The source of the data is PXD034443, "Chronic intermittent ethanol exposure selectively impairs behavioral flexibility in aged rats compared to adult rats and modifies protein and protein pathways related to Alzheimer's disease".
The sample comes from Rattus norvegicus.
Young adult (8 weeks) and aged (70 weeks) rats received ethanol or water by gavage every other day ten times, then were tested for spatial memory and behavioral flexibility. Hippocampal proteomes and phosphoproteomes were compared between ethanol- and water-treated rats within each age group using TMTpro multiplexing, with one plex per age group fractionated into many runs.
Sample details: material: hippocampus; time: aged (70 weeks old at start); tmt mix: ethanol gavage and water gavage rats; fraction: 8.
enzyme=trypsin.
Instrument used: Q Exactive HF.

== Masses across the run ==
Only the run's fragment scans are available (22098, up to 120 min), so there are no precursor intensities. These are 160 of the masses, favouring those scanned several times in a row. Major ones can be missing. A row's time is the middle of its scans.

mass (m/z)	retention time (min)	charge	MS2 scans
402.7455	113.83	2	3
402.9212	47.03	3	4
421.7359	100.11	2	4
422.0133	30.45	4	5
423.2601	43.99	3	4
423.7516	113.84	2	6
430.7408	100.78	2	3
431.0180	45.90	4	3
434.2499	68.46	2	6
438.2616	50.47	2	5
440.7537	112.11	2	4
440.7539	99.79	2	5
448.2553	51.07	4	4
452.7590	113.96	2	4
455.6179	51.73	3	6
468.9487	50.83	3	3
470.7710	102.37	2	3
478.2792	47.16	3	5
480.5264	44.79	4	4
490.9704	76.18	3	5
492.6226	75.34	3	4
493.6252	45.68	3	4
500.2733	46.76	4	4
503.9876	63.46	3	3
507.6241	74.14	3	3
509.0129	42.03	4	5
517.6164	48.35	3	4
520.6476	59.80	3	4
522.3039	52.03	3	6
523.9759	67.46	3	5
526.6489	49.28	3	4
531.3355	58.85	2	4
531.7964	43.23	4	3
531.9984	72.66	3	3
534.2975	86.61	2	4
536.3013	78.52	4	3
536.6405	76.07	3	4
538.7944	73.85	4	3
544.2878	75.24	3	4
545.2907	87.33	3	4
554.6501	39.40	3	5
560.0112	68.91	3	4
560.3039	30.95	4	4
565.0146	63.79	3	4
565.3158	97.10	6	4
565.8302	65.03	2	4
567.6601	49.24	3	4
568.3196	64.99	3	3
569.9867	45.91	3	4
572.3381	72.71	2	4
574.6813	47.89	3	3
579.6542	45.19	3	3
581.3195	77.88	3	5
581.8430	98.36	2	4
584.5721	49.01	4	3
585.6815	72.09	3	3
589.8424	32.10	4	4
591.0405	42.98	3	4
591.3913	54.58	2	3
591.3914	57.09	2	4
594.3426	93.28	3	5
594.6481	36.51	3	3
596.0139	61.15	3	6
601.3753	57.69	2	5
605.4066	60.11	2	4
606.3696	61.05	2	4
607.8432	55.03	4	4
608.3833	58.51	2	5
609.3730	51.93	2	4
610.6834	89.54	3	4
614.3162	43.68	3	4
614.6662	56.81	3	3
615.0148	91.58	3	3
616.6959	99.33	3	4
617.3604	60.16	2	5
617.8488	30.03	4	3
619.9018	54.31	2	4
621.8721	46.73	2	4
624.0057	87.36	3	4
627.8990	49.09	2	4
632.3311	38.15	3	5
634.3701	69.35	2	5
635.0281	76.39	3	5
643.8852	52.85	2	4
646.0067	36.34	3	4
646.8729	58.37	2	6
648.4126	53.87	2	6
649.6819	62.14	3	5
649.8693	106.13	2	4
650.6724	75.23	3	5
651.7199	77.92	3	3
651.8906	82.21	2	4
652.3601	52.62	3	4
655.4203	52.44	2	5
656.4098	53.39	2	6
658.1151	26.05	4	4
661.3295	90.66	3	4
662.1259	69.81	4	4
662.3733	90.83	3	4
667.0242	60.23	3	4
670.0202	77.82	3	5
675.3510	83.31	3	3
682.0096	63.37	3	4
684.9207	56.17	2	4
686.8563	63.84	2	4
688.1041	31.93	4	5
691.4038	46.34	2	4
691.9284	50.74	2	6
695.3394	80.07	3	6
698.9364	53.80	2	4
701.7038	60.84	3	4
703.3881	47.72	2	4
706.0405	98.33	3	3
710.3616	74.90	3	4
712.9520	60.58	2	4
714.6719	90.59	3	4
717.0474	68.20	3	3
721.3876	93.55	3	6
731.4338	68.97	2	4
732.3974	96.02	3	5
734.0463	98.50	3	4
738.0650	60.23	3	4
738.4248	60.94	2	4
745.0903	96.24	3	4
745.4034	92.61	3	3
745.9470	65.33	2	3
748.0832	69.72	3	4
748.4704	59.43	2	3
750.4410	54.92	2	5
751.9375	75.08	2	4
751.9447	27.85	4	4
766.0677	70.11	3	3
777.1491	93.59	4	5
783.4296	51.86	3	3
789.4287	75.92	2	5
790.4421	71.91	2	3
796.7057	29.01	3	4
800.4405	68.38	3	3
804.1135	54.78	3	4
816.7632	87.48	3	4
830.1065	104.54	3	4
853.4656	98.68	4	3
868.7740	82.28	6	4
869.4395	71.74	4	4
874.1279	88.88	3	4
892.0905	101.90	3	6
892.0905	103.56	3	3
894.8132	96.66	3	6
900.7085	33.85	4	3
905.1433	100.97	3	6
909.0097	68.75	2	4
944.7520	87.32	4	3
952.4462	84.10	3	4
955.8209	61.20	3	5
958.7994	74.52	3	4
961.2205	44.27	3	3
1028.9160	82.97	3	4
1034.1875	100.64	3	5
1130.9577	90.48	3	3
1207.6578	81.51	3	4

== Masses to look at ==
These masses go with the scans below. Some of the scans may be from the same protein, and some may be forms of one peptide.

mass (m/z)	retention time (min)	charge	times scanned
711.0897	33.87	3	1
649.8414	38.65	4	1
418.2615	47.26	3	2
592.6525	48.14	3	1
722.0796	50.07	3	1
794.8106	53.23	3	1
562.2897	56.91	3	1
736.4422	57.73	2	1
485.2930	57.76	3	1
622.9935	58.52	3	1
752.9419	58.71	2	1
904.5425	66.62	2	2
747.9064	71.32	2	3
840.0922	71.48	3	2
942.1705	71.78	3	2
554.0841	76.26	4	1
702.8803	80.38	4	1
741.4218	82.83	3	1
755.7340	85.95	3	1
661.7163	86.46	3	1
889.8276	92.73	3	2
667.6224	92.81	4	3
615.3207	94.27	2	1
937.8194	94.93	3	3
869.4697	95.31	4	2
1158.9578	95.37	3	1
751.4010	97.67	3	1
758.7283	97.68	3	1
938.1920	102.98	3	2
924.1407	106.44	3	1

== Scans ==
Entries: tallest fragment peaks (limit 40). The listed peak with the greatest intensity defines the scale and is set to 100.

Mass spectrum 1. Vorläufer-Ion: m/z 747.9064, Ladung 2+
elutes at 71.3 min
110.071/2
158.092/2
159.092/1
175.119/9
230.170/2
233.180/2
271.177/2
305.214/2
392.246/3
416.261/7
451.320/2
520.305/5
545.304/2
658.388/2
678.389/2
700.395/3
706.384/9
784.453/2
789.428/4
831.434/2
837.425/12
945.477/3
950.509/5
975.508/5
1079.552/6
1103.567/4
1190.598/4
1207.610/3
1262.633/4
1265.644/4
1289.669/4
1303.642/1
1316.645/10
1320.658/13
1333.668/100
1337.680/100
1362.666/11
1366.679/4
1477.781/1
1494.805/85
Suggested sequence: [+304.2071]-SQWMLEQLR
Certainty: confident, 99%
Lower-ranked matches: -
From: Syntaxin binding protein 6 (Stxbp6, A0A8I5ZLL4)
Ion assignments: 1494.805 = p, 837.425 = b4, 175.119 = y1, 706.384 = b3, 416.261 = y3, 1079.552 = b6, 975.508 = y7, 950.509 = b5, 520.305 = b2, 1103.567 = y8, 789.428 = y6, 392.246 = b1, 1207.610 = b7, 158.092 = y1-NH3, 658.388 = y5, 678.389 = a3, 305.214 = tag ion, 271.177 = y2-NH3, 545.304 = y4, 159.092 = Imm-W

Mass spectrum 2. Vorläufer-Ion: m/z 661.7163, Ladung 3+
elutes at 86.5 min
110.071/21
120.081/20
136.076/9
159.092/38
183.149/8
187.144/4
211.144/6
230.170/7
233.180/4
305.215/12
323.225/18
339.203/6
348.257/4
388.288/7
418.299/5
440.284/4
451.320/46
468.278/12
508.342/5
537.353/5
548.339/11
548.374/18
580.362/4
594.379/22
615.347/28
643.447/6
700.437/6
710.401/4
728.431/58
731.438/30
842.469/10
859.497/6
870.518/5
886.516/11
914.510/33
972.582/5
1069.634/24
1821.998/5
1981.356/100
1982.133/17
Suggested sequence: no peptide assigned

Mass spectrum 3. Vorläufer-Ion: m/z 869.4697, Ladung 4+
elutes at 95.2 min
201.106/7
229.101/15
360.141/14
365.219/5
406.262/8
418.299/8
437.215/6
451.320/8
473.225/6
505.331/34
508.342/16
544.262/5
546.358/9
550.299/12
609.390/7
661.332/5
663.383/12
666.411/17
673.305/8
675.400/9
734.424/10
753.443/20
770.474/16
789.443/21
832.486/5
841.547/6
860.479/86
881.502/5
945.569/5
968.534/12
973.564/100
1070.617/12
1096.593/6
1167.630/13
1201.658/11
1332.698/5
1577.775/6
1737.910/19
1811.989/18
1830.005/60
Suggested sequence: [+304.2071]-IQENALPMMLAEPPQNLIAQSQSGTGK[+304.2071]
Certainty: confident, 99%
Lower-ranked matches: -
From: RNA helicase (Ddx19a, A0A8J8Y6U2)
Ion assignments: 973.564 = b6, 860.479 = b5, 1830.005 = y15, 789.443 = b4, 753.443 = y5, 1811.989 = y15-H2O, 666.411 = y4, 508.342 = y2, 229.101 = int. PM, 360.141 = int. PMM, 1167.630 = y9, 550.299 = int. PPQNL, 1070.617 = b7, 663.383 = int. PPQNLI, 968.534 = y7, 1201.658 = b8, 546.358 = b2, 675.400 = b3, 418.299 = b1, 451.320 = y1, 673.305 = int. PMMLAE, 609.390 = y3, 201.106 = int. PM-CO, 473.225 = int. LPMM, 1096.593 = y8, 437.215 = int. PPQN, 1332.698 = b9, 945.569 = a6, 881.502 = y6, 544.262 = int. PMMLA, 832.486 = a5

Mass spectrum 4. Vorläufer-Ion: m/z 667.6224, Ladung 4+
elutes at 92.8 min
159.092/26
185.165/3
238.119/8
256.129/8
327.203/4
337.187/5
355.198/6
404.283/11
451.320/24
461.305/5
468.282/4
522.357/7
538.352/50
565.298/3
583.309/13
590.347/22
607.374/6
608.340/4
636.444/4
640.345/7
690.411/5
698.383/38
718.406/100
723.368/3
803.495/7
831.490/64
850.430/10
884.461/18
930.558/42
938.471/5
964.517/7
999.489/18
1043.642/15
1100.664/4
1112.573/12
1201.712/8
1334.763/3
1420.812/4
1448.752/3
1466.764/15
Suggested sequence: [+304.2071]-VGEQIVIGTPGTVLDWC[+57.0215]SK[+304.2071]
Certainty: confident, 99%
Lower-ranked matches: -
From: RNA helicase (Ddx19a, A0A8J8Y6U2)
Ion assignments: 718.406 = b4, 831.490 = b5, 538.352 = y2, 930.558 = b6, 698.383 = y3, 159.092 = Imm-W, 451.320 = y1, 590.347 = b3, 999.489 = y5, 884.461 = y4, 1043.642 = b7, 1466.764 = y10, 583.309 = int. PGTVLD, 1112.573 = y6, 404.283 = b1, 256.129 = int. GTP, 238.119 = int. GTP-H2O, 1201.712 = b9, 803.495 = a5, 355.198 = int. PGTV, 461.305 = b2, 690.411 = a4, 1100.664 = b8, 468.282 = int. PGTVL, 1448.752 = y10-H2O

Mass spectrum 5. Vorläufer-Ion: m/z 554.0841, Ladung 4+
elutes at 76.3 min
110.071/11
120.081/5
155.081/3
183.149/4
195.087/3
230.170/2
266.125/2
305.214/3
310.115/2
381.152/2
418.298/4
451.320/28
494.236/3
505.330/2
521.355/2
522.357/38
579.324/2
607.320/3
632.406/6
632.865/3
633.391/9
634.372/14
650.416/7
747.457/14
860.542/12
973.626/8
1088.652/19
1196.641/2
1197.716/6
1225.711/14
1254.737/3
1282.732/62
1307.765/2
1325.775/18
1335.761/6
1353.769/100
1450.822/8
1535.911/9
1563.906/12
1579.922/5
Suggested sequence: [+304.2071]-ISEILLDHGAPIQAK[+304.2071]
Certainty: confident, 99%
Lower-ranked matches: -
From: Ankyrin 1 (Ank1, A0A8I5ZJ94)
Ion assignments: 1353.769 = b10, 1282.732 = b9, 522.357 = y2, 451.320 = y1, 1088.652 = b7, 1325.775 = a10, 1225.711 = b8, 634.372 = b3, 747.457 = b4, 1563.906 = b12, 860.542 = b5, 110.071 = Imm-H, 1535.911 = a12, 633.391 = y3-NH3, 973.626 = b6, 1450.822 = b11, 650.416 = y3, 632.406 = y3-H2O, 1335.761 = b10-H2O, 1197.716 = a8, 418.298 = b1, 305.214 = tag ion, 632.865 = b9-H2O^2, 1254.737 = a9, 195.087 = int. HG, 266.125 = int. HGA, 310.115 = int. DHG, 381.152 = int. DHGA, 505.330 = b2

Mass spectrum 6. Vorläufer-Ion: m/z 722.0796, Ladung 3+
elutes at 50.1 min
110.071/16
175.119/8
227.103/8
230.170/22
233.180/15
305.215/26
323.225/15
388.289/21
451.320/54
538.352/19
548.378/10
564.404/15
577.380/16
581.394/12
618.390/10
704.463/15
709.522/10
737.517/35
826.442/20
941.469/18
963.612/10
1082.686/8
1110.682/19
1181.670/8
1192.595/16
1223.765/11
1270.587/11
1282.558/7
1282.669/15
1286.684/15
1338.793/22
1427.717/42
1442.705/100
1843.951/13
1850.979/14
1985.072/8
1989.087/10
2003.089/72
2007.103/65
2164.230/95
Suggested sequence: [+304.2071]-K[+304.2071]PEFIN[+0.9840]C[+57.0215]QSK[+304.2071]
Certainty: confident, 99%
Lower-ranked matches: -
From: Syntaxin binding protein 6 (Stxbp6, A0A8I5ZLL4)
Ion assignments: 2164.230 = p, 451.320 = y1, 1427.717 = y9, 737.517 = b1, 305.215 = tag ion, 1338.793 = b6, 826.442 = y4, 1110.682 = b4, 538.352 = y2, 941.469 = y5, 1223.765 = b5, 963.612 = b3, 709.522 = a1, 1082.686 = a4

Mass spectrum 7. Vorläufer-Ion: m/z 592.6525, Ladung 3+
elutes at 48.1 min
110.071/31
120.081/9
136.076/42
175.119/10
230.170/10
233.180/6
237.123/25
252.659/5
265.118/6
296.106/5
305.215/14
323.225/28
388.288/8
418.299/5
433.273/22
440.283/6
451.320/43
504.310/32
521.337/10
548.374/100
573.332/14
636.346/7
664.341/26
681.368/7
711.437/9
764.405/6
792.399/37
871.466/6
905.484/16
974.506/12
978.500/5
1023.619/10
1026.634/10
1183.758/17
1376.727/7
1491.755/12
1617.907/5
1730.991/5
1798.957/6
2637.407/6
Suggested sequence: [+304.2071]-QAC[+57.0215]QLC[+57.0215]YPK[+304.2071]
Certainty: confident, 99%
Lower-ranked matches: -
From: Zinc finger CCCH-type containing 7B (Zc3h7b, A0ABK0L6W0)
Ion assignments: 548.374 = y2, 451.320 = y1, 136.076 = Imm-Y, 792.399 = b4, 504.310 = b2, 664.341 = b3, 433.273 = b1, 905.484 = b5, 305.215 = tag ion, 711.437 = y3, 636.346 = a3, 764.405 = a4, 871.466 = y4

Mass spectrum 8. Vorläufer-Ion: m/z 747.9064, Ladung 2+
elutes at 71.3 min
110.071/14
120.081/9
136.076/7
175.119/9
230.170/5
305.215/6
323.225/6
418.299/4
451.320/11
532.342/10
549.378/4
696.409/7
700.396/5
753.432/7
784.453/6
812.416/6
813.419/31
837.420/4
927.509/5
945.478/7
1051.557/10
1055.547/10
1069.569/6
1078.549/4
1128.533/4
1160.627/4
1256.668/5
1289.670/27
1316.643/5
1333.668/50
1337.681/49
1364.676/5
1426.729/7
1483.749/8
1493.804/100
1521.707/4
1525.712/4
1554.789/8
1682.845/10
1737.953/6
Suggested sequence: [+304.2071]-SQWMLEQLR
Certainty: fairly confident, 90%
Lower-ranked matches: -
From: Syntaxin binding protein 6 (Stxbp6, A0A8I5ZLL4)
Ion assignments: 175.119 = y1, 305.215 = tag ion, 837.420 = b4

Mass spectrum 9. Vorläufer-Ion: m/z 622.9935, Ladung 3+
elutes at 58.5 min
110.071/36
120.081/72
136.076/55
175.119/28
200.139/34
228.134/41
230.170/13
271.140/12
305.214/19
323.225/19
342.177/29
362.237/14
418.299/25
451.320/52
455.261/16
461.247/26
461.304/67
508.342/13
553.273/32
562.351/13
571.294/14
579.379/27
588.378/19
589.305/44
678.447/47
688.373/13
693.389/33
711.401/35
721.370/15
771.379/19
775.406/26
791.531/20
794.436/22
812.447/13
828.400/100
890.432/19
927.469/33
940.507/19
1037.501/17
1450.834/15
Suggested sequence: [+304.2071]-GVYSTQVGFAGGYTR
Certainty: confident, 99%
Lower-ranked matches: -
From: Mitochondrial peptide methionine sulfoxide reductase (Msra, Q923M1)
Ion assignments: 828.400 = y8, 120.081 = Imm-F, 461.304 = b2, 136.076 = Imm-Y, 228.134 = int. QV, 711.401 = b4, 200.139 = int. QV-CO, 927.469 = y9, 693.389 = b4-H2O, 553.273 = y5, 175.119 = y1, 794.436 = b5-H2O, 305.214 = tag ion, 771.379 = y7, 940.507 = b6, 362.237 = b1, 812.447 = b5

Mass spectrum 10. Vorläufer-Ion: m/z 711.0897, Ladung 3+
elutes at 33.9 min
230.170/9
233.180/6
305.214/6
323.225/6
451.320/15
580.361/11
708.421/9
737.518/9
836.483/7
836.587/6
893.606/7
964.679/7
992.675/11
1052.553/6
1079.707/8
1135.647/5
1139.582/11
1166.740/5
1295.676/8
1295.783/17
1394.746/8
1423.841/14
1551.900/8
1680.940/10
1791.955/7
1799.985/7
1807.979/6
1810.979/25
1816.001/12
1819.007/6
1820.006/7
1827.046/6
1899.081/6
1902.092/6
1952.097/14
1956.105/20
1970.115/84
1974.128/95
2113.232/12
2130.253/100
Suggested sequence: [+304.2071]-K[+304.2071]VGVSSEQQEK[+304.2071]
Certainty: confident, 99%
Lower-ranked matches: -
From: Ankyrin 3, epithelial, isoform CRA_d (Ank3, A6JKS1)
Ion assignments: 1295.783 = b7, 451.320 = y1, 1423.841 = b8, 992.675 = b4, 1139.582 = y7, 580.361 = y2, 1680.940 = b10, 708.421 = y3, 737.518 = b1, 1295.676 = y9, 1551.900 = b9, 1079.707 = b5, 1394.746 = y10, 893.606 = b3, 836.483 = y4, 964.679 = a4, 305.214 = tag ion, 836.587 = b2, 1052.553 = y6, 1166.740 = b6

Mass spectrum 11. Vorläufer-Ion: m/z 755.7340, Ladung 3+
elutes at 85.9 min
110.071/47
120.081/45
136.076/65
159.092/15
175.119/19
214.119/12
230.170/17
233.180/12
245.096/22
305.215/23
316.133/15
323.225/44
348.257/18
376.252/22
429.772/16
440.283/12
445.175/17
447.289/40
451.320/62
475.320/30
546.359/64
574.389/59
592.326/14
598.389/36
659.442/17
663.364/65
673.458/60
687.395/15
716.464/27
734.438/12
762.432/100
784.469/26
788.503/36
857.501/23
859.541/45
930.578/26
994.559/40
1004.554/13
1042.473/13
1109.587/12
Suggested sequence: [+304.2071]-EASAVPM[+15.9949]AEFQWFK[+304.2071]
Certainty: fairly confident, 85%
Lower-ranked matches: -
From: Opioid-binding protein/cell adhesion molecule (Opcml, P32736)
Ion assignments: 762.432 = b5, 663.364 = b4, 451.320 = y1, 120.081 = Imm-F, 598.389 = y2, 784.469 = y3, 305.215 = tag ion, 445.175 = int. PM[+15.9949]AE, 159.092 = Imm-W, 316.133 = int. PM[+15.9949]A, 592.326 = b3, 734.438 = a5

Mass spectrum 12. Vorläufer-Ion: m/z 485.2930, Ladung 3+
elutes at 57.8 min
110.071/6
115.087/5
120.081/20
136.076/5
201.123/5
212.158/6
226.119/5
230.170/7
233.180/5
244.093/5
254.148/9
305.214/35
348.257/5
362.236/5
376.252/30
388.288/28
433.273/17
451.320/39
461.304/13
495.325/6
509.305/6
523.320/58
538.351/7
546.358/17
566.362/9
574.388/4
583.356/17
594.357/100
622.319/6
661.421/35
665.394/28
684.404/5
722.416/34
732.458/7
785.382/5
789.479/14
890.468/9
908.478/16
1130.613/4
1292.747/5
Suggested sequence: [+304.2071]-AFAAGAD[-18.0106]IK[+304.2071]
Certainty: fairly confident, 85%
Lower-ranked matches: -
From: Enoyl-CoA hydratase, mitochondrial (Echs1, P14604)
Ion assignments: 594.357 = b3, 523.320 = b2, 451.320 = y1, 305.214 = tag ion, 661.421 = y3, 722.416 = b5, 376.252 = b1, 665.394 = b4, 120.081 = Imm-F, 789.479 = y5, 890.468 = b7, 566.362 = a3, 732.458 = y4, 495.325 = a2, 348.257 = a1

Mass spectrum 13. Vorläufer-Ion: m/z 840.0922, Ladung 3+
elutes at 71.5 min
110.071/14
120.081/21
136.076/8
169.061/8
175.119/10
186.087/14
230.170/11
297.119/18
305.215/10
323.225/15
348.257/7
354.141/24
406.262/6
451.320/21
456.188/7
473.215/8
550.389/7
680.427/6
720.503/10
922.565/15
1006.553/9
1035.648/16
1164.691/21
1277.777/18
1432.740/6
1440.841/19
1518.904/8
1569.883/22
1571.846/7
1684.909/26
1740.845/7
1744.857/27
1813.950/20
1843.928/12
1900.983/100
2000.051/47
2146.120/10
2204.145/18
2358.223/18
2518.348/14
Suggested sequence: EGQGFVSEDEYLEISDIK[+304.2071]R
Certainty: confident, 99%
Lower-ranked matches: -
From: Opioid-binding protein/cell adhesion molecule (Opcml, P32736)
Ion assignments: 1900.983 = y13, 2000.051 = y14, 1684.909 = y11, 354.141 = b4-H2O, 1569.883 = y10, 1164.691 = y7, 120.081 = Imm-F, 1813.950 = y12, 1440.841 = y9, 2204.145 = y16, 1277.777 = y8, 297.119 = b3-H2O, 1035.648 = y6, 922.565 = y5, 186.087 = int. GQ, 305.215 = tag ion, 175.119 = y1, 720.503 = y3, 169.061 = b2-H2O, 136.076 = Imm-Y

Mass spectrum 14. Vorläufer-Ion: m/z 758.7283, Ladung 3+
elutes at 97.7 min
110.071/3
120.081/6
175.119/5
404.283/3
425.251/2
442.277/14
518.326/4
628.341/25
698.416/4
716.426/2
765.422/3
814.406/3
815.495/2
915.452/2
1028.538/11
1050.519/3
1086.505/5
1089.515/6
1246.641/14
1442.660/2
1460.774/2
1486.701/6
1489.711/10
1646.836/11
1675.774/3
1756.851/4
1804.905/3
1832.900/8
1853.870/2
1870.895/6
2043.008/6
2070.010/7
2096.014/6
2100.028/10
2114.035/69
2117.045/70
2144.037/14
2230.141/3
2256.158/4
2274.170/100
Suggested sequence: [+304.2071]-VNPTVFFDITADGEPLGR, carrying a sodium ion in place of a proton (+21.982 Da) at an undetermined site
Certainty: fairly confident, 90%
Lower-ranked matches: -
From: Peptidyl-prolyl cis-trans isomerase A (Ppia, P10111)
Ion assignments: 2274.170 = p, 628.341 = y6, 1246.641 = b8, 442.277 = y4, 1028.538 = y10, 1646.836 = b12, 1832.900 = b14, 120.081 = Imm-F, 1870.895 = y17, 175.119 = y1, 1756.851 = y16, 518.326 = b2, 698.416 = b4-H2O, 1804.905 = a14, 404.283 = b1, 814.406 = y8, 915.452 = y9, 1853.870 = y17-NH3, 425.251 = y4-NH3, 815.495 = b5, 716.426 = b4, 1442.660 = y13-NH3, 1460.774 = b10

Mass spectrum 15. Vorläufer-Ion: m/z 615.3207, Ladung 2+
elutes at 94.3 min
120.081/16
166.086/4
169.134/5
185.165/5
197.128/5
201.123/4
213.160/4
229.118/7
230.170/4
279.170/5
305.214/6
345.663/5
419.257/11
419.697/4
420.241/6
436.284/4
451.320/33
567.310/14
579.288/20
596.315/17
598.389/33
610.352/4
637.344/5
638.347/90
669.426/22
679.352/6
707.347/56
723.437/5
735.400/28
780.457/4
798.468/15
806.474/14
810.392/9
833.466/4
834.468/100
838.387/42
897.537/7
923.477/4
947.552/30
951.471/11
Suggested sequence: [+304.2071]-NC[+57.0215]QMLLF
Certainty: confident, 99%
Lower-ranked matches: -
From: RNA helicase (Ddx19a, A0A8J8Y6U2)
Ion assignments: 707.347 = b3, 838.387 = b4, 579.288 = b2, 120.081 = Imm-F, 951.471 = b5, 419.257 = b1, 810.392 = a4, 305.214 = tag ion, 679.352 = a3, 279.170 = y2, 166.086 = y1, 923.477 = a5

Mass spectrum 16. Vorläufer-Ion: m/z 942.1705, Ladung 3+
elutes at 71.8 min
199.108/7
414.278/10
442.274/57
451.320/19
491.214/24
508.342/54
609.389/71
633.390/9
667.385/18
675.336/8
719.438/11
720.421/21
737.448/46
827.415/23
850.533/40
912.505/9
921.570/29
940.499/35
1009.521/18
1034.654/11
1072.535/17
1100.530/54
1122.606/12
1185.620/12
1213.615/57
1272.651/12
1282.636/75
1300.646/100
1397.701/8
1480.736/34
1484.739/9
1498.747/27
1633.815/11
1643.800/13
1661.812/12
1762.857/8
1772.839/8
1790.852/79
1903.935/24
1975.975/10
Suggested sequence: [+304.2071]-HPQC[+57.0215]LC[+57.0215]LSPTYELALQTGK[+304.2071]
Certainty: confident, 99%
Lower-ranked matches: -
From: RNA helicase (Ddx19a, A0A8J8Y6U2)
Ion assignments: 1300.646 = b8, 1790.852 = b12, 1282.636 = b8-H2O, 609.389 = y3, 442.274 = b1, 1213.615 = b7, 508.342 = y2, 1100.530 = b6, 737.448 = y4, 850.533 = y5, 940.499 = b5, 1480.736 = b10-H2O, 921.570 = y6, 1498.747 = b10, 1903.935 = b13, 491.214 = int. PTYE, 827.415 = b4, 720.421 = y4-NH3, 451.320 = y1, 667.385 = b3, 1072.535 = a6, 1643.800 = b11-H2O, 1661.812 = b11, 1272.651 = a8, 1185.620 = a7, 1034.654 = y7, 1633.815 = a11, 719.438 = y4-H2O, 414.278 = a1, 912.505 = a5, 1762.857 = a12, 1772.839 = b12-H2O, 1397.701 = b9, 675.336 = int. PTYELA, 199.108 = int. PT

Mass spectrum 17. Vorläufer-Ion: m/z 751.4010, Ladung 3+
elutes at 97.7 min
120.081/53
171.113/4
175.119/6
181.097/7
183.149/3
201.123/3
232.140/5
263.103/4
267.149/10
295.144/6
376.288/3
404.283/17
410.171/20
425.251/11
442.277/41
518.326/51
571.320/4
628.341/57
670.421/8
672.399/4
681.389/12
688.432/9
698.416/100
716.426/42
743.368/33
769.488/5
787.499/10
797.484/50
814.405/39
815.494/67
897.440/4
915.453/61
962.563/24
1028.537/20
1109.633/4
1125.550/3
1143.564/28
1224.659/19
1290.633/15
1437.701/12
Relative to scan 14, this peptide measures about 21.98 Da lighter. Shared peaks include scan 14's b4, b5, y1, y4, y6, y8, y9 and y10. Shifted by that mass: scan 14's b8 to 1224.659.
Suggested sequence: [+304.2071]-VNPTVFFDITADGEPLGR
Certainty: confident, 99%
Lower-ranked matches: -
From: Peptidyl-prolyl cis-trans isomerase A (Ppia, P10111)
Ion assignments: 698.416 = b4-H2O, 815.494 = b5, 915.453 = y9, 628.341 = y6, 120.081 = Imm-F, 518.326 = b2, 797.484 = b5-H2O, 716.426 = b4, 442.277 = y4, 814.405 = y8, 743.368 = y7, 1143.564 = y11, 962.563 = b6, 1028.537 = y10, 410.171 = int. FFD, 1224.659 = b8, 404.283 = b1, 1290.633 = y12, 1437.701 = y13, 425.251 = y4-NH3, 267.149 = int. FF-CO, 787.499 = a5, 688.432 = a4, 175.119 = y1, 295.144 = int. FF, 232.140 = y2, 263.103 = int. FD, 1109.633 = b7, 897.440 = y9-H2O, 171.113 = int. LG, 571.320 = y5, 376.288 = a1, 1125.550 = y11-H2O, 201.123 = int. TV

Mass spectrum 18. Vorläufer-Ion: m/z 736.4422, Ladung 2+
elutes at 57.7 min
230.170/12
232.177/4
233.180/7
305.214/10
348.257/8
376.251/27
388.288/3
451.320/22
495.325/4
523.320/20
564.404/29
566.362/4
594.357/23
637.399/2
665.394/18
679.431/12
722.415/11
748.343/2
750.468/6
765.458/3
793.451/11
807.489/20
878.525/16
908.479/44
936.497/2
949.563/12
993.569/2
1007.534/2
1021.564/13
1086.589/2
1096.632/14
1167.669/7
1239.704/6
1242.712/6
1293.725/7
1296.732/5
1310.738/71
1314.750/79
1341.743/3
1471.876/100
Compared with scan 12, the neutral mass is about 18.01 Da heavier. Shared peaks include scan 12's b1, b2, b3, b4, b5 and y1. Shifted by that mass: scan 12's b7 to 908.479, y3 to 679.431, y4 to 750.468, y5 to 807.489.
Suggested sequence: [+304.2071]-AFAAGADIK[+304.2071]
Certainty: confident, 99%
Lower-ranked matches: -
From: Enoyl-CoA hydratase, mitochondrial (Echs1, P14604)
Ion assignments: 1471.876 = p, 908.479 = b7, 564.404 = y2, 376.251 = b1, 594.357 = b3, 451.320 = y1, 523.320 = b2, 807.489 = y5, 665.394 = b4, 878.525 = y6, 1096.632 = y8, 1021.564 = b8, 679.431 = y3, 949.563 = y7, 722.415 = b5, 793.451 = b6, 305.214 = tag ion, 348.257 = a1, 750.468 = y4, 495.325 = a2, 566.362 = a3, 765.458 = a6, 637.399 = a4, 993.569 = a8

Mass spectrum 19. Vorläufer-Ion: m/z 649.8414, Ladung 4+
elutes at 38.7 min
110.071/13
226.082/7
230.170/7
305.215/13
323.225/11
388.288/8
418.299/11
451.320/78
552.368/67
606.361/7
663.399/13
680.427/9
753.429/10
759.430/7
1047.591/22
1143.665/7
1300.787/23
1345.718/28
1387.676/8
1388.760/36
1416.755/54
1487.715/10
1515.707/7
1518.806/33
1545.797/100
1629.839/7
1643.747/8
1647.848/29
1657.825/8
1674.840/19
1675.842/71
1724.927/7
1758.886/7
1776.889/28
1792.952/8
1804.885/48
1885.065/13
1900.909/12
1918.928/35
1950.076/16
Suggested sequence: [+304.2071]-IMGFHRPGSGAEEENQTK[+304.2071]
Certainty: fairly confident, 90%
Lower-ranked matches: -
From: Guided entry of tail-anchored proteins factor CAMLG (Camlg, Q6DGG9)
Ion assignments: 451.320 = y1, 552.368 = y2, 663.399 = y3-NH3, 110.071 = Imm-H, 305.215 = tag ion, 418.299 = b1, 753.429 = b4, 680.427 = y3, 606.361 = b3

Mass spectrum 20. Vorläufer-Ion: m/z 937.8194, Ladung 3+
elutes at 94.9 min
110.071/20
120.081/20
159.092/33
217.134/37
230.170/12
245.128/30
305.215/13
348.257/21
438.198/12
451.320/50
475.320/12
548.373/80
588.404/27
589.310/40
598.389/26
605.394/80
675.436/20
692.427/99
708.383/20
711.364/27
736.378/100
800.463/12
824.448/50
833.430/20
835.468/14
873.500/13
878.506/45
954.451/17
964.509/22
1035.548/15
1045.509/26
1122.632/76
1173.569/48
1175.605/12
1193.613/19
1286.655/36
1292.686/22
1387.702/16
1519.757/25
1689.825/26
Suggested sequence: [+304.2071]-GILSC[+57.0215]EASAVPM[+15.9949]AEFQW[+15.9949]FK[+304.2071]
Certainty: fairly confident, 85%
Lower-ranked matches: [+304.2071]-GILSC[+57.0215]EASAVP[+15.9949]MAEFQW[+15.9949]FK[+304.2071] (doubtful, 5%)
Too few site-determining ions to place the modification firmly.
From: Opioid-binding protein/cell adhesion molecule (Opcml, P32736)
Ion assignments, taking the likeliest candidate: 451.320 = y1, 159.092 = Imm-W, 588.404 = b3, 598.389 = y2, 1519.757 = y9, 964.509 = b6, 1292.686 = b10, 120.081 = Imm-F, 675.436 = b4, 1193.613 = b9, 1035.548 = b7, 835.468 = b5, 305.215 = tag ion, 1175.605 = b9-H2O, 475.320 = b2, 800.463 = y3

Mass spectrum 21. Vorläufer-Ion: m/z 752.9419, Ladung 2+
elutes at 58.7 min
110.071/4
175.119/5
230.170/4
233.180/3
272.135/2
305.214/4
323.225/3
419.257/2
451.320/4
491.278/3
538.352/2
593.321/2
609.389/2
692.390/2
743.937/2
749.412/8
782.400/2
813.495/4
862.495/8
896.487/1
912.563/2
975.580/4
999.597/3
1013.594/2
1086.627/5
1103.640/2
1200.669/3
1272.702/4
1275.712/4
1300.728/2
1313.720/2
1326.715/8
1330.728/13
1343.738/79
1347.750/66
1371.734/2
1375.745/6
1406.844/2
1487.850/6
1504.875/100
Suggested sequence: [+304.2071]-NSSVGLIQLNR
Certainty: fairly confident, 90%
Lower-ranked matches: -
From: Enoyl-CoA hydratase, mitochondrial (Echs1, P14604)
Ion assignments: 1504.875 = p, 862.495 = b6, 749.412 = b5, 175.119 = y1, 1086.627 = y10, 975.580 = b7, 305.214 = tag ion, 813.495 = y7, 999.597 = y9, 419.257 = b1, 593.321 = b3, 692.390 = b4, 1103.640 = b8, 743.937 = p-H2O^2, 912.563 = y8, 272.135 = y2-NH3

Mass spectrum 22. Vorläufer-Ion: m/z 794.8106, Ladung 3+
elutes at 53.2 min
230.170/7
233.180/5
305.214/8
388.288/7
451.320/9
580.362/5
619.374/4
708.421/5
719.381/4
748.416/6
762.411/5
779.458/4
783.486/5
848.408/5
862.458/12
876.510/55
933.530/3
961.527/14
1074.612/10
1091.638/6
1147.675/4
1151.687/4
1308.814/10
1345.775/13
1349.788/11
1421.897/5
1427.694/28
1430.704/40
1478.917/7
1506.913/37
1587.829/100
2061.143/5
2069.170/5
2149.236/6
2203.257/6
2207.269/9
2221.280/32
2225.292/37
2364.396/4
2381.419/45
Suggested sequence: [+304.2071]-SLNENVLK[+304.2071]PAQEK[+304.2071]
Certainty: confident, 99%
Lower-ranked matches: -
From: ADP-ribosylation factor GTPase-activating protein 1 (Arfgap1, Q62848)
Ion assignments: 876.510 = y5, 1506.913 = b8, 961.527 = b6, 862.458 = b5, 1308.814 = y6, 1074.612 = b7, 451.320 = y1, 305.214 = tag ion, 1478.917 = a8, 748.416 = b4, 1421.897 = y7, 708.421 = y3, 580.362 = y2, 779.458 = y4, 619.374 = b3, 933.530 = a6

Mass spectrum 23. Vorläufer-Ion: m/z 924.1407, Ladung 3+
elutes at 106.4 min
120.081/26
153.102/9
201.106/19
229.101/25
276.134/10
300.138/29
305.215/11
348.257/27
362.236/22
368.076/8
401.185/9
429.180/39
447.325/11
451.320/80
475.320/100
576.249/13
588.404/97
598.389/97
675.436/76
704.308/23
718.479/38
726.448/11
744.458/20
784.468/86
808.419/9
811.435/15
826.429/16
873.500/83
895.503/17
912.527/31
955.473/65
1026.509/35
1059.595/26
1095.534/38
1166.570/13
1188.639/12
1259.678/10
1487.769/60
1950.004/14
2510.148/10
Relative to scan 20, this peptide measures about 41.04 Da lighter. Recurring here: scan 20's b2, b3, b4, y1 and y2.
Suggested sequence: [+304.2071]-GILSC[+47.9847]EASAVPMAEFQWFK[+304.2071]
Certainty: fairly confident, 90%
Lower-ranked matches: -
From: Opioid-binding protein/cell adhesion molecule (Opcml, P32736)
Ion assignments: 475.320 = b2, 588.404 = b3, 598.389 = y2, 784.468 = y3, 451.320 = y1, 675.436 = b4, 955.473 = b6, 1487.769 = y9, 429.180 = int. PMAE, 1095.534 = b8-H2O, 1026.509 = b7, 912.527 = y4, 300.138 = int. PMA, 120.081 = Imm-F, 1059.595 = y5, 229.101 = int. PM, 704.308 = int. PMAEFQ, 362.236 = b1, 201.106 = int. PM-CO, 895.503 = y4-NH3, 826.429 = b5, 1166.570 = b9-H2O, 576.249 = int. PMAEF, 1188.639 = y6, 447.325 = a2, 305.215 = tag ion, 1259.678 = y7, 276.134 = int. FQ, 808.419 = b5-H2O, 368.076 = int. SC[+47.9847]E

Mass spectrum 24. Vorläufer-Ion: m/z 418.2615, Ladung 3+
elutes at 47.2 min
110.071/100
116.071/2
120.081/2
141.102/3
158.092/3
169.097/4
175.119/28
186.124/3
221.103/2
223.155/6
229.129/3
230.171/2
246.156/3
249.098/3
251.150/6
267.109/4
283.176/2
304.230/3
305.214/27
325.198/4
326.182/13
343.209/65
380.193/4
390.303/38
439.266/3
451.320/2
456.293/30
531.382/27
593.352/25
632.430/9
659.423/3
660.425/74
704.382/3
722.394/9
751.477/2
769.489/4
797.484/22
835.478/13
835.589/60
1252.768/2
Suggested sequence: [+304.2071]-ILEHLPAR
Certainty: confident, 99%
Lower-ranked matches: -
From: Patatin-like phospholipase domain-containing protein 2 (Pnpla2, P0C548)
Ion assignments: 110.071 = Imm-H, 660.425 = b3, 343.209 = y3, 390.303 = a1, 456.293 = y4, 175.119 = y1, 305.214 = tag ion, 531.382 = b2, 593.352 = y5, 797.484 = b4, 326.182 = y3-NH3, 835.478 = y7, 632.430 = a3, 722.394 = y6, 223.155 = int. HL-CO, 251.150 = int. HL, 769.489 = a4, 169.097 = int. PA, 267.109 = int. EH, 380.193 = int. LEH, 325.198 = y3-H2O, 704.382 = y6-H2O, 229.129 = y2-NH3, 158.092 = y1-NH3, 249.098 = int. EH-H2O, 141.102 = int. PA-CO, 246.156 = y2, 439.266 = y4-NH3, 1252.768 = p

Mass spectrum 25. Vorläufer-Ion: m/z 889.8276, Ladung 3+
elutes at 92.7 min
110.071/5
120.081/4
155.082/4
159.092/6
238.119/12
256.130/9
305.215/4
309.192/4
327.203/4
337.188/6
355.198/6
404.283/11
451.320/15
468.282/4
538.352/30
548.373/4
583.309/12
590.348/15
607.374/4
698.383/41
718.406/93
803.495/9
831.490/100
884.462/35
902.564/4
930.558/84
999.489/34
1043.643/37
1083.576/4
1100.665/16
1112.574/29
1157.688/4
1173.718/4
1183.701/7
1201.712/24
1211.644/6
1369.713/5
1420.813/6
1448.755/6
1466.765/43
The same neutral mass as scan 4, in a different charge state and at about the same time. Shared peaks include scan 4's b9, y1, y2, y3, y4, y5, y6 and y10.
Suggested sequence: [+304.2071]-VGEQIVIGTPGTVLDWC[+57.0215]SK[+304.2071]
Certainty: confident, 99%
Lower-ranked matches: -
From: RNA helicase (Ddx19a, A0A8J8Y6U2)
Ion assignments: 831.490 = b5, 718.406 = b4, 930.558 = b6, 1466.765 = y10, 698.383 = y3, 1043.643 = b7, 884.462 = y4, 999.489 = y5, 538.352 = y2, 1112.574 = y6, 1201.712 = b9, 1100.665 = b8, 451.320 = y1, 590.348 = b3, 583.309 = int. PGTVLD, 238.119 = int. GTP-H2O, 404.283 = b1, 803.495 = a5, 256.130 = int. GTP, 1183.701 = b9-H2O, 355.198 = int. PGTV, 159.092 = Imm-W, 1448.755 = y10-H2O, 1211.644 = y7, 1369.713 = y9, 902.564 = a6, 305.215 = tag ion, 1173.718 = a9, 155.082 = int. PG, 468.282 = int. PGTVL

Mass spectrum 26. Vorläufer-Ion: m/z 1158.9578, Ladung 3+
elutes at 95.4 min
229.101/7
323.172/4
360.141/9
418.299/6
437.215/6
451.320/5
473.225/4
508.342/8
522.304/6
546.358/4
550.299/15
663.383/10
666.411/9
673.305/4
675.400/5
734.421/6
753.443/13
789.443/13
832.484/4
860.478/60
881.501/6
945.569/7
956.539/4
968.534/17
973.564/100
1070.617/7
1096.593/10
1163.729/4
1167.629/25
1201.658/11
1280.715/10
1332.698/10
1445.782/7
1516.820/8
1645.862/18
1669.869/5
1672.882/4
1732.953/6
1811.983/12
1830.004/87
The same neutral mass as scan 3, at another charge and at about the same time. Recurring here: that scan's y2, y4, y5, y6, y7, y8, y9 and y15.
Suggested sequence: [+304.2071]-IQENALPMMLAEPPQNLIAQSQSGTGK[+304.2071]
Certainty: confident, 99%
Lower-ranked matches: -
From: RNA helicase (Ddx19a, A0A8J8Y6U2)
Ion assignments: 973.564 = b6, 1830.004 = y15, 860.478 = b5, 1167.629 = y9, 1645.862 = b12, 968.534 = y7, 550.299 = int. PPQNL, 753.443 = y5, 789.443 = b4, 1811.983 = y15-H2O, 1201.658 = b8, 1332.698 = b9, 1280.715 = y10, 663.383 = int. PPQNLI, 1096.593 = y8, 666.411 = y4, 360.141 = int. PMM, 508.342 = y2, 1516.820 = b11, 1445.782 = b10, 229.101 = int. PM, 1070.617 = b7, 945.569 = a6, 418.299 = b1, 437.215 = int. PPQN, 1732.953 = y14, 881.501 = y6, 675.400 = b3, 451.320 = y1, 546.358 = b2, 956.539 = b6-NH3, 832.484 = a5, 323.172 = int. PPQ, 473.225 = int. LPMM, 673.305 = int. PMMLAE

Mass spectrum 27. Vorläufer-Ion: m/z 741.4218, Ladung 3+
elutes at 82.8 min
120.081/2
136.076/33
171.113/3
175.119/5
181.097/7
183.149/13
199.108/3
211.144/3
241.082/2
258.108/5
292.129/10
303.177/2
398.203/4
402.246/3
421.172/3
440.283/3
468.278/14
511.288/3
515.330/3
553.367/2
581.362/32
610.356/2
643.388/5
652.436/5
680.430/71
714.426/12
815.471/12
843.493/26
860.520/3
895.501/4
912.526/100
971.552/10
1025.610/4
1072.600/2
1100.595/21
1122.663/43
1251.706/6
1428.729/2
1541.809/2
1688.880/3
Suggested sequence: [+304.2071]-YLVYQEPIPTAQLVQR
Certainty: confident, 99%
Lower-ranked matches: -
From: Proteasome subunit alpha type-2 (Psma2, P17220)
Ion assignments: 912.526 = y8, 680.430 = b3, 1122.663 = y10, 136.076 = Imm-Y, 581.362 = b2, 843.493 = b4, 1100.595 = b6, 468.278 = b1, 183.149 = int. PI-CO, 815.471 = y7, 714.426 = y6, 971.552 = b5, 292.129 = int. YQ, 181.097 = int. PT-H2O, 1251.706 = y11, 258.108 = int. QE, 652.436 = a3, 175.119 = y1, 643.388 = y5, 895.501 = y8-NH3, 1025.610 = y9, 398.203 = int. PTAQ, 511.288 = int. PTAQL, 515.330 = y4, 199.108 = int. PT, 440.283 = a1, 171.113 = int. PT-CO, 421.172 = int. YQE, 211.144 = int. PI, 402.246 = y3, 1072.600 = a6, 610.356 = int. PTAQLV, 303.177 = y2, 553.367 = a2

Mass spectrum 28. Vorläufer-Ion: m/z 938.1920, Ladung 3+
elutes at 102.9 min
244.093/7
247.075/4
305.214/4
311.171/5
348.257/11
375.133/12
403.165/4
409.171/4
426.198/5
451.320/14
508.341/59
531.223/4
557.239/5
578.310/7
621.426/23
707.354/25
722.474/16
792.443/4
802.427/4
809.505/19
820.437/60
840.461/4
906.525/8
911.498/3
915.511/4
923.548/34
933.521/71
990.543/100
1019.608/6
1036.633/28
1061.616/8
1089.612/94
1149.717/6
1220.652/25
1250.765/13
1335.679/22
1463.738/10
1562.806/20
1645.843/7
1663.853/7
Suggested sequence: [+304.2071]-GTDELLGVMDQVTIINSTLGK[+304.2071]
Certainty: confident, 99%
Lower-ranked matches: -
From: Glycine C-acetyltransferase (Gcat, A0A0G2K2Q2)
Ion assignments: 990.543 = b7, 1089.612 = b8, 933.521 = b6, 820.437 = b5, 508.341 = y2, 923.548 = y6, 1036.633 = y7, 1220.652 = b9, 707.354 = b4, 621.426 = y3, 1335.679 = b10, 1562.806 = b12, 809.505 = y5, 722.474 = y4, 451.320 = y1, 1250.765 = y9, 375.133 = int. MDQ, 1463.738 = b11, 906.525 = y6-NH3, 1061.616 = a8, 1645.843 = b13-H2O, 578.310 = b3, 244.093 = int. DQ, 1663.853 = b13, 1019.608 = y7-NH3, 1149.717 = y8, 802.427 = b5-H2O, 403.165 = int. GVMD, 247.075 = int. MD, 792.443 = a5, 305.214 = tag ion, 915.511 = b6-H2O

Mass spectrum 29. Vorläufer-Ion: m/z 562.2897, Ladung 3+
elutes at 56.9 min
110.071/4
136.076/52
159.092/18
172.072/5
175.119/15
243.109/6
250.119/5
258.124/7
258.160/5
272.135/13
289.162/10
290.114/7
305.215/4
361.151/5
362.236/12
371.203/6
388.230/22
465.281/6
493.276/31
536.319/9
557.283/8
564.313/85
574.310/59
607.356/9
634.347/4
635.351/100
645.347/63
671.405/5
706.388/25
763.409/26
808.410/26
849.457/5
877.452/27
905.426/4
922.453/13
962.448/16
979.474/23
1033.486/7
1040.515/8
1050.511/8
Suggested sequence: [+304.2071]-GMAAAGNYAWVNR
Certainty: confident, 99%
Lower-ranked matches: -
From: RNA-splicing ligase RtcB homolog (Rtcb, Q6AYT3)
Ion assignments: 635.351 = b4, 564.313 = b3, 645.347 = y5, 574.310 = y4, 136.076 = Imm-Y, 493.276 = b2, 877.452 = b7, 763.409 = b6, 808.410 = y6, 706.388 = b5, 979.474 = y8, 388.230 = y3, 159.092 = Imm-W, 962.448 = y8-NH3, 175.119 = y1, 922.453 = y7, 272.135 = y2-NH3, 362.236 = b1, 289.162 = y2, 607.356 = a4, 536.319 = a3, 1050.511 = y9, 557.283 = y4-NH3, 1040.515 = b8, 1033.486 = y9-NH3, 258.124 = int. AW, 465.281 = a2, 243.109 = int. AGN, 371.203 = y3-NH3, 172.072 = int. GN, 849.457 = a7, 905.426 = y7-NH3, 305.215 = tag ion

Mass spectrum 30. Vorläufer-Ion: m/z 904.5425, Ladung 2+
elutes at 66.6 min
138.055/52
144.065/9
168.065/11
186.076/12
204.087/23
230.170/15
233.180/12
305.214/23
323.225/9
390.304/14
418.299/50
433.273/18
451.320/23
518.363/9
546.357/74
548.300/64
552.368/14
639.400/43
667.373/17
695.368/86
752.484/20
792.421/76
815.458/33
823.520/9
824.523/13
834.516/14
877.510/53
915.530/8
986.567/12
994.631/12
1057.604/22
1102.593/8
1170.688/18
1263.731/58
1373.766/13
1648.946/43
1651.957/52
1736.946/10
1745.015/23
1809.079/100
Suggested sequence: [+304.2071]-LQPGDVAAISTK[+304.2071]
Certainty: confident, 99%
Lower-ranked matches: -
From: SKI2 subunit of superkiller complex (Skic2, A0ABK0KVJ4)
Ion assignments: 546.357 = b2, 418.299 = b1, 639.400 = y3, 815.458 = b5, 451.320 = y1, 305.214 = tag ion, 752.484 = y4, 390.304 = a1, 552.368 = y2, 1373.766 = y11-NH3, 518.363 = a2, 823.520 = y5

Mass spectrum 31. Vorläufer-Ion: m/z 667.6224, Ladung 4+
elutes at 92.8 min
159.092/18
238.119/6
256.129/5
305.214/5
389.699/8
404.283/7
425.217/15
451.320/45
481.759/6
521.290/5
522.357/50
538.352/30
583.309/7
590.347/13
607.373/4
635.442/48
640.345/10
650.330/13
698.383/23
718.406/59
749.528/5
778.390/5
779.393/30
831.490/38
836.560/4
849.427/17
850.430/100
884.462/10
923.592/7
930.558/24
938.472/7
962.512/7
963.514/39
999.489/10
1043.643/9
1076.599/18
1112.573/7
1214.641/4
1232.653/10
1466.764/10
The same precursor as scan 4 and at about the same time. Shared peaks include scan 4's b7, y1, y2, y3, y4, y5, y6 and y10.
Suggested sequence: [+304.2071]-VGEQIVIGTPGTVLDWC[+57.0215]SK[+304.2071]
Certainty: confident, 99%
Lower-ranked matches: -
From: RNA helicase (Ddx19a, A0A8J8Y6U2)
Ion assignments: 718.406 = b4, 451.320 = y1, 831.490 = b5, 538.352 = y2, 930.558 = b6, 698.383 = y3, 159.092 = Imm-W, 590.347 = b3, 1466.764 = y10, 999.489 = y5, 884.462 = y4, 1043.643 = b7, 583.309 = int. PGTVLD, 404.283 = b1, 1112.573 = y6, 238.119 = int. GTP-H2O, 256.129 = int. GTP, 305.214 = tag ion

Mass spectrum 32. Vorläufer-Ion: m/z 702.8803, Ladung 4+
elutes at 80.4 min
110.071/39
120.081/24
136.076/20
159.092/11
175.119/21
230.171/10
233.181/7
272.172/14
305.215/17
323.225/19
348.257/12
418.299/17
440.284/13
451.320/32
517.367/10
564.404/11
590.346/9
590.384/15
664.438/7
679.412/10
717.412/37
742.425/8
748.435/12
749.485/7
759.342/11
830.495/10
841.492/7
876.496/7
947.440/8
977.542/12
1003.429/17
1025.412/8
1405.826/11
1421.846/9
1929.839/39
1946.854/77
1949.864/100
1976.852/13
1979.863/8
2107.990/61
Suggested sequence: not identified

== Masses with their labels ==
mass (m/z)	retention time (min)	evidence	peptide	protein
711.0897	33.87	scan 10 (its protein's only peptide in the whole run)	[+304.2071]-K[+304.2071]VGVSSEQQEK[+304.2071]	Ank3 (rests on one peptide)
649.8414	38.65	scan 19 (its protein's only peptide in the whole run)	[+304.2071]-IMGFHRPGSGAEEENQTK[+304.2071]	Camlg (rests on one peptide)
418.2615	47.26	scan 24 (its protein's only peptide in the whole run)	[+304.2071]-ILEHLPAR	Pnpla2 (rests on one peptide)
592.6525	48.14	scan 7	[+304.2071]-QAC[+57.0215]QLC[+57.0215]YPK[+304.2071]	Zc3h7b
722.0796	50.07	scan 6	[+304.2071]-K[+304.2071]PEFIN[+0.9840]C[+57.0215]QSK[+304.2071]	Stxbp6
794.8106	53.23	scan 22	[+304.2071]-SLNENVLK[+304.2071]PAQEK[+304.2071]	Arfgap1
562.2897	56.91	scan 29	[+304.2071]-GMAAAGNYAWVNR	Rtcb
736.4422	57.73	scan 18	[+304.2071]-AFAAGADIK[+304.2071]	Echs1
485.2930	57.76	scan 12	[+304.2071]-AFAAGAD[-18.0106]IK[+304.2071]	Echs1
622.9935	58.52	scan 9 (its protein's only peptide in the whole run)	[+304.2071]-GVYSTQVGFAGGYTR	Msra (rests on one peptide)
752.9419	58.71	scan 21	[+304.2071]-NSSVGLIQLNR	Echs1
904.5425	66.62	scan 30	[+304.2071]-LQPGDVAAISTK[+304.2071]	Skic2
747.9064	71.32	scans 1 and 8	[+304.2071]-SQWMLEQLR	Stxbp6
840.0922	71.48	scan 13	EGQGFVSEDEYLEISDIK[+304.2071]R	Opcml
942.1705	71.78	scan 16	[+304.2071]-HPQC[+57.0215]LC[+57.0215]LSPTYELALQTGK[+304.2071]	Ddx19a
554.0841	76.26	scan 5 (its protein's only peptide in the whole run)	[+304.2071]-ISEILLDHGAPIQAK[+304.2071]	Ank1 (rests on one peptide)
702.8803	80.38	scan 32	unassigned	-
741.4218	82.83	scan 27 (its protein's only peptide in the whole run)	[+304.2071]-YLVYQEPIPTAQLVQR	Psma2 (rests on one peptide)
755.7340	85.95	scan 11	[+304.2071]-EASAVPM[+15.9949]AEFQWFK[+304.2071]	Opcml
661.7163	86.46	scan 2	unassigned	-
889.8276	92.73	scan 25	[+304.2071]-VGEQIVIGTPGTVLDWC[+57.0215]SK[+304.2071]	Ddx19a
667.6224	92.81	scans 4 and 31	[+304.2071]-VGEQIVIGTPGTVLDWC[+57.0215]SK[+304.2071]	Ddx19a
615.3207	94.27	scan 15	[+304.2071]-NC[+57.0215]QMLLF	Ddx19a
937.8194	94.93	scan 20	[+304.2071]-GILSC[+57.0215]EASAVPM[+15.9949]AEFQW[+15.9949]FK[+304.2071] (site uncertain)	Opcml
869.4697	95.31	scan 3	[+304.2071]-IQENALPMMLAEPPQNLIAQSQSGTGK[+304.2071]	Ddx19a
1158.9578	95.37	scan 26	[+304.2071]-IQENALPMMLAEPPQNLIAQSQSGTGK[+304.2071]	Ddx19a
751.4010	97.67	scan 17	[+304.2071]-VNPTVFFDITADGEPLGR	Ppia
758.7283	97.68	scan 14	[+304.2071]-VNPTVFFDITADGEPLGR with a sodium ion in place of a proton (+21.982 Da) (unlocalised)	Ppia
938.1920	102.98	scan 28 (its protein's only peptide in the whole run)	[+304.2071]-GTDELLGVMDQVTIINSTLGK[+304.2071]	Gcat (rests on one peptide)
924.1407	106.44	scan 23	[+304.2071]-GILSC[+47.9847]EASAVPMAEFQWFK[+304.2071]	Opcml

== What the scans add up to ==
- Scans 1, 6 and 8: 2 peptides of Syntaxin binding protein 6 (Stxbp6, A0A8I5ZLL4). These scans cover residues 174-182 and 234-243 of its 306 residues.
- Scans 3, 4, 15, 16, 25, 26 and 31: 4 peptides of RNA helicase (Ddx19a, A0A8J8Y6U2). These scans cover residues 119-145, 163-181, 210-228 and 268-274 of its 480 residues.
- Scans 11, 13, 20 and 23: 3 peptides of Opioid-binding protein/cell adhesion molecule (Opcml, P32736). These scans cover residues 176-194 and 240-258 of its 345 residues.
- Scans 12, 18 and 21: 2 peptides of Enoyl-CoA hydratase, mitochondrial (Echs1, P14604). These scans cover residues 44-54 and 93-101 of its 290 residues.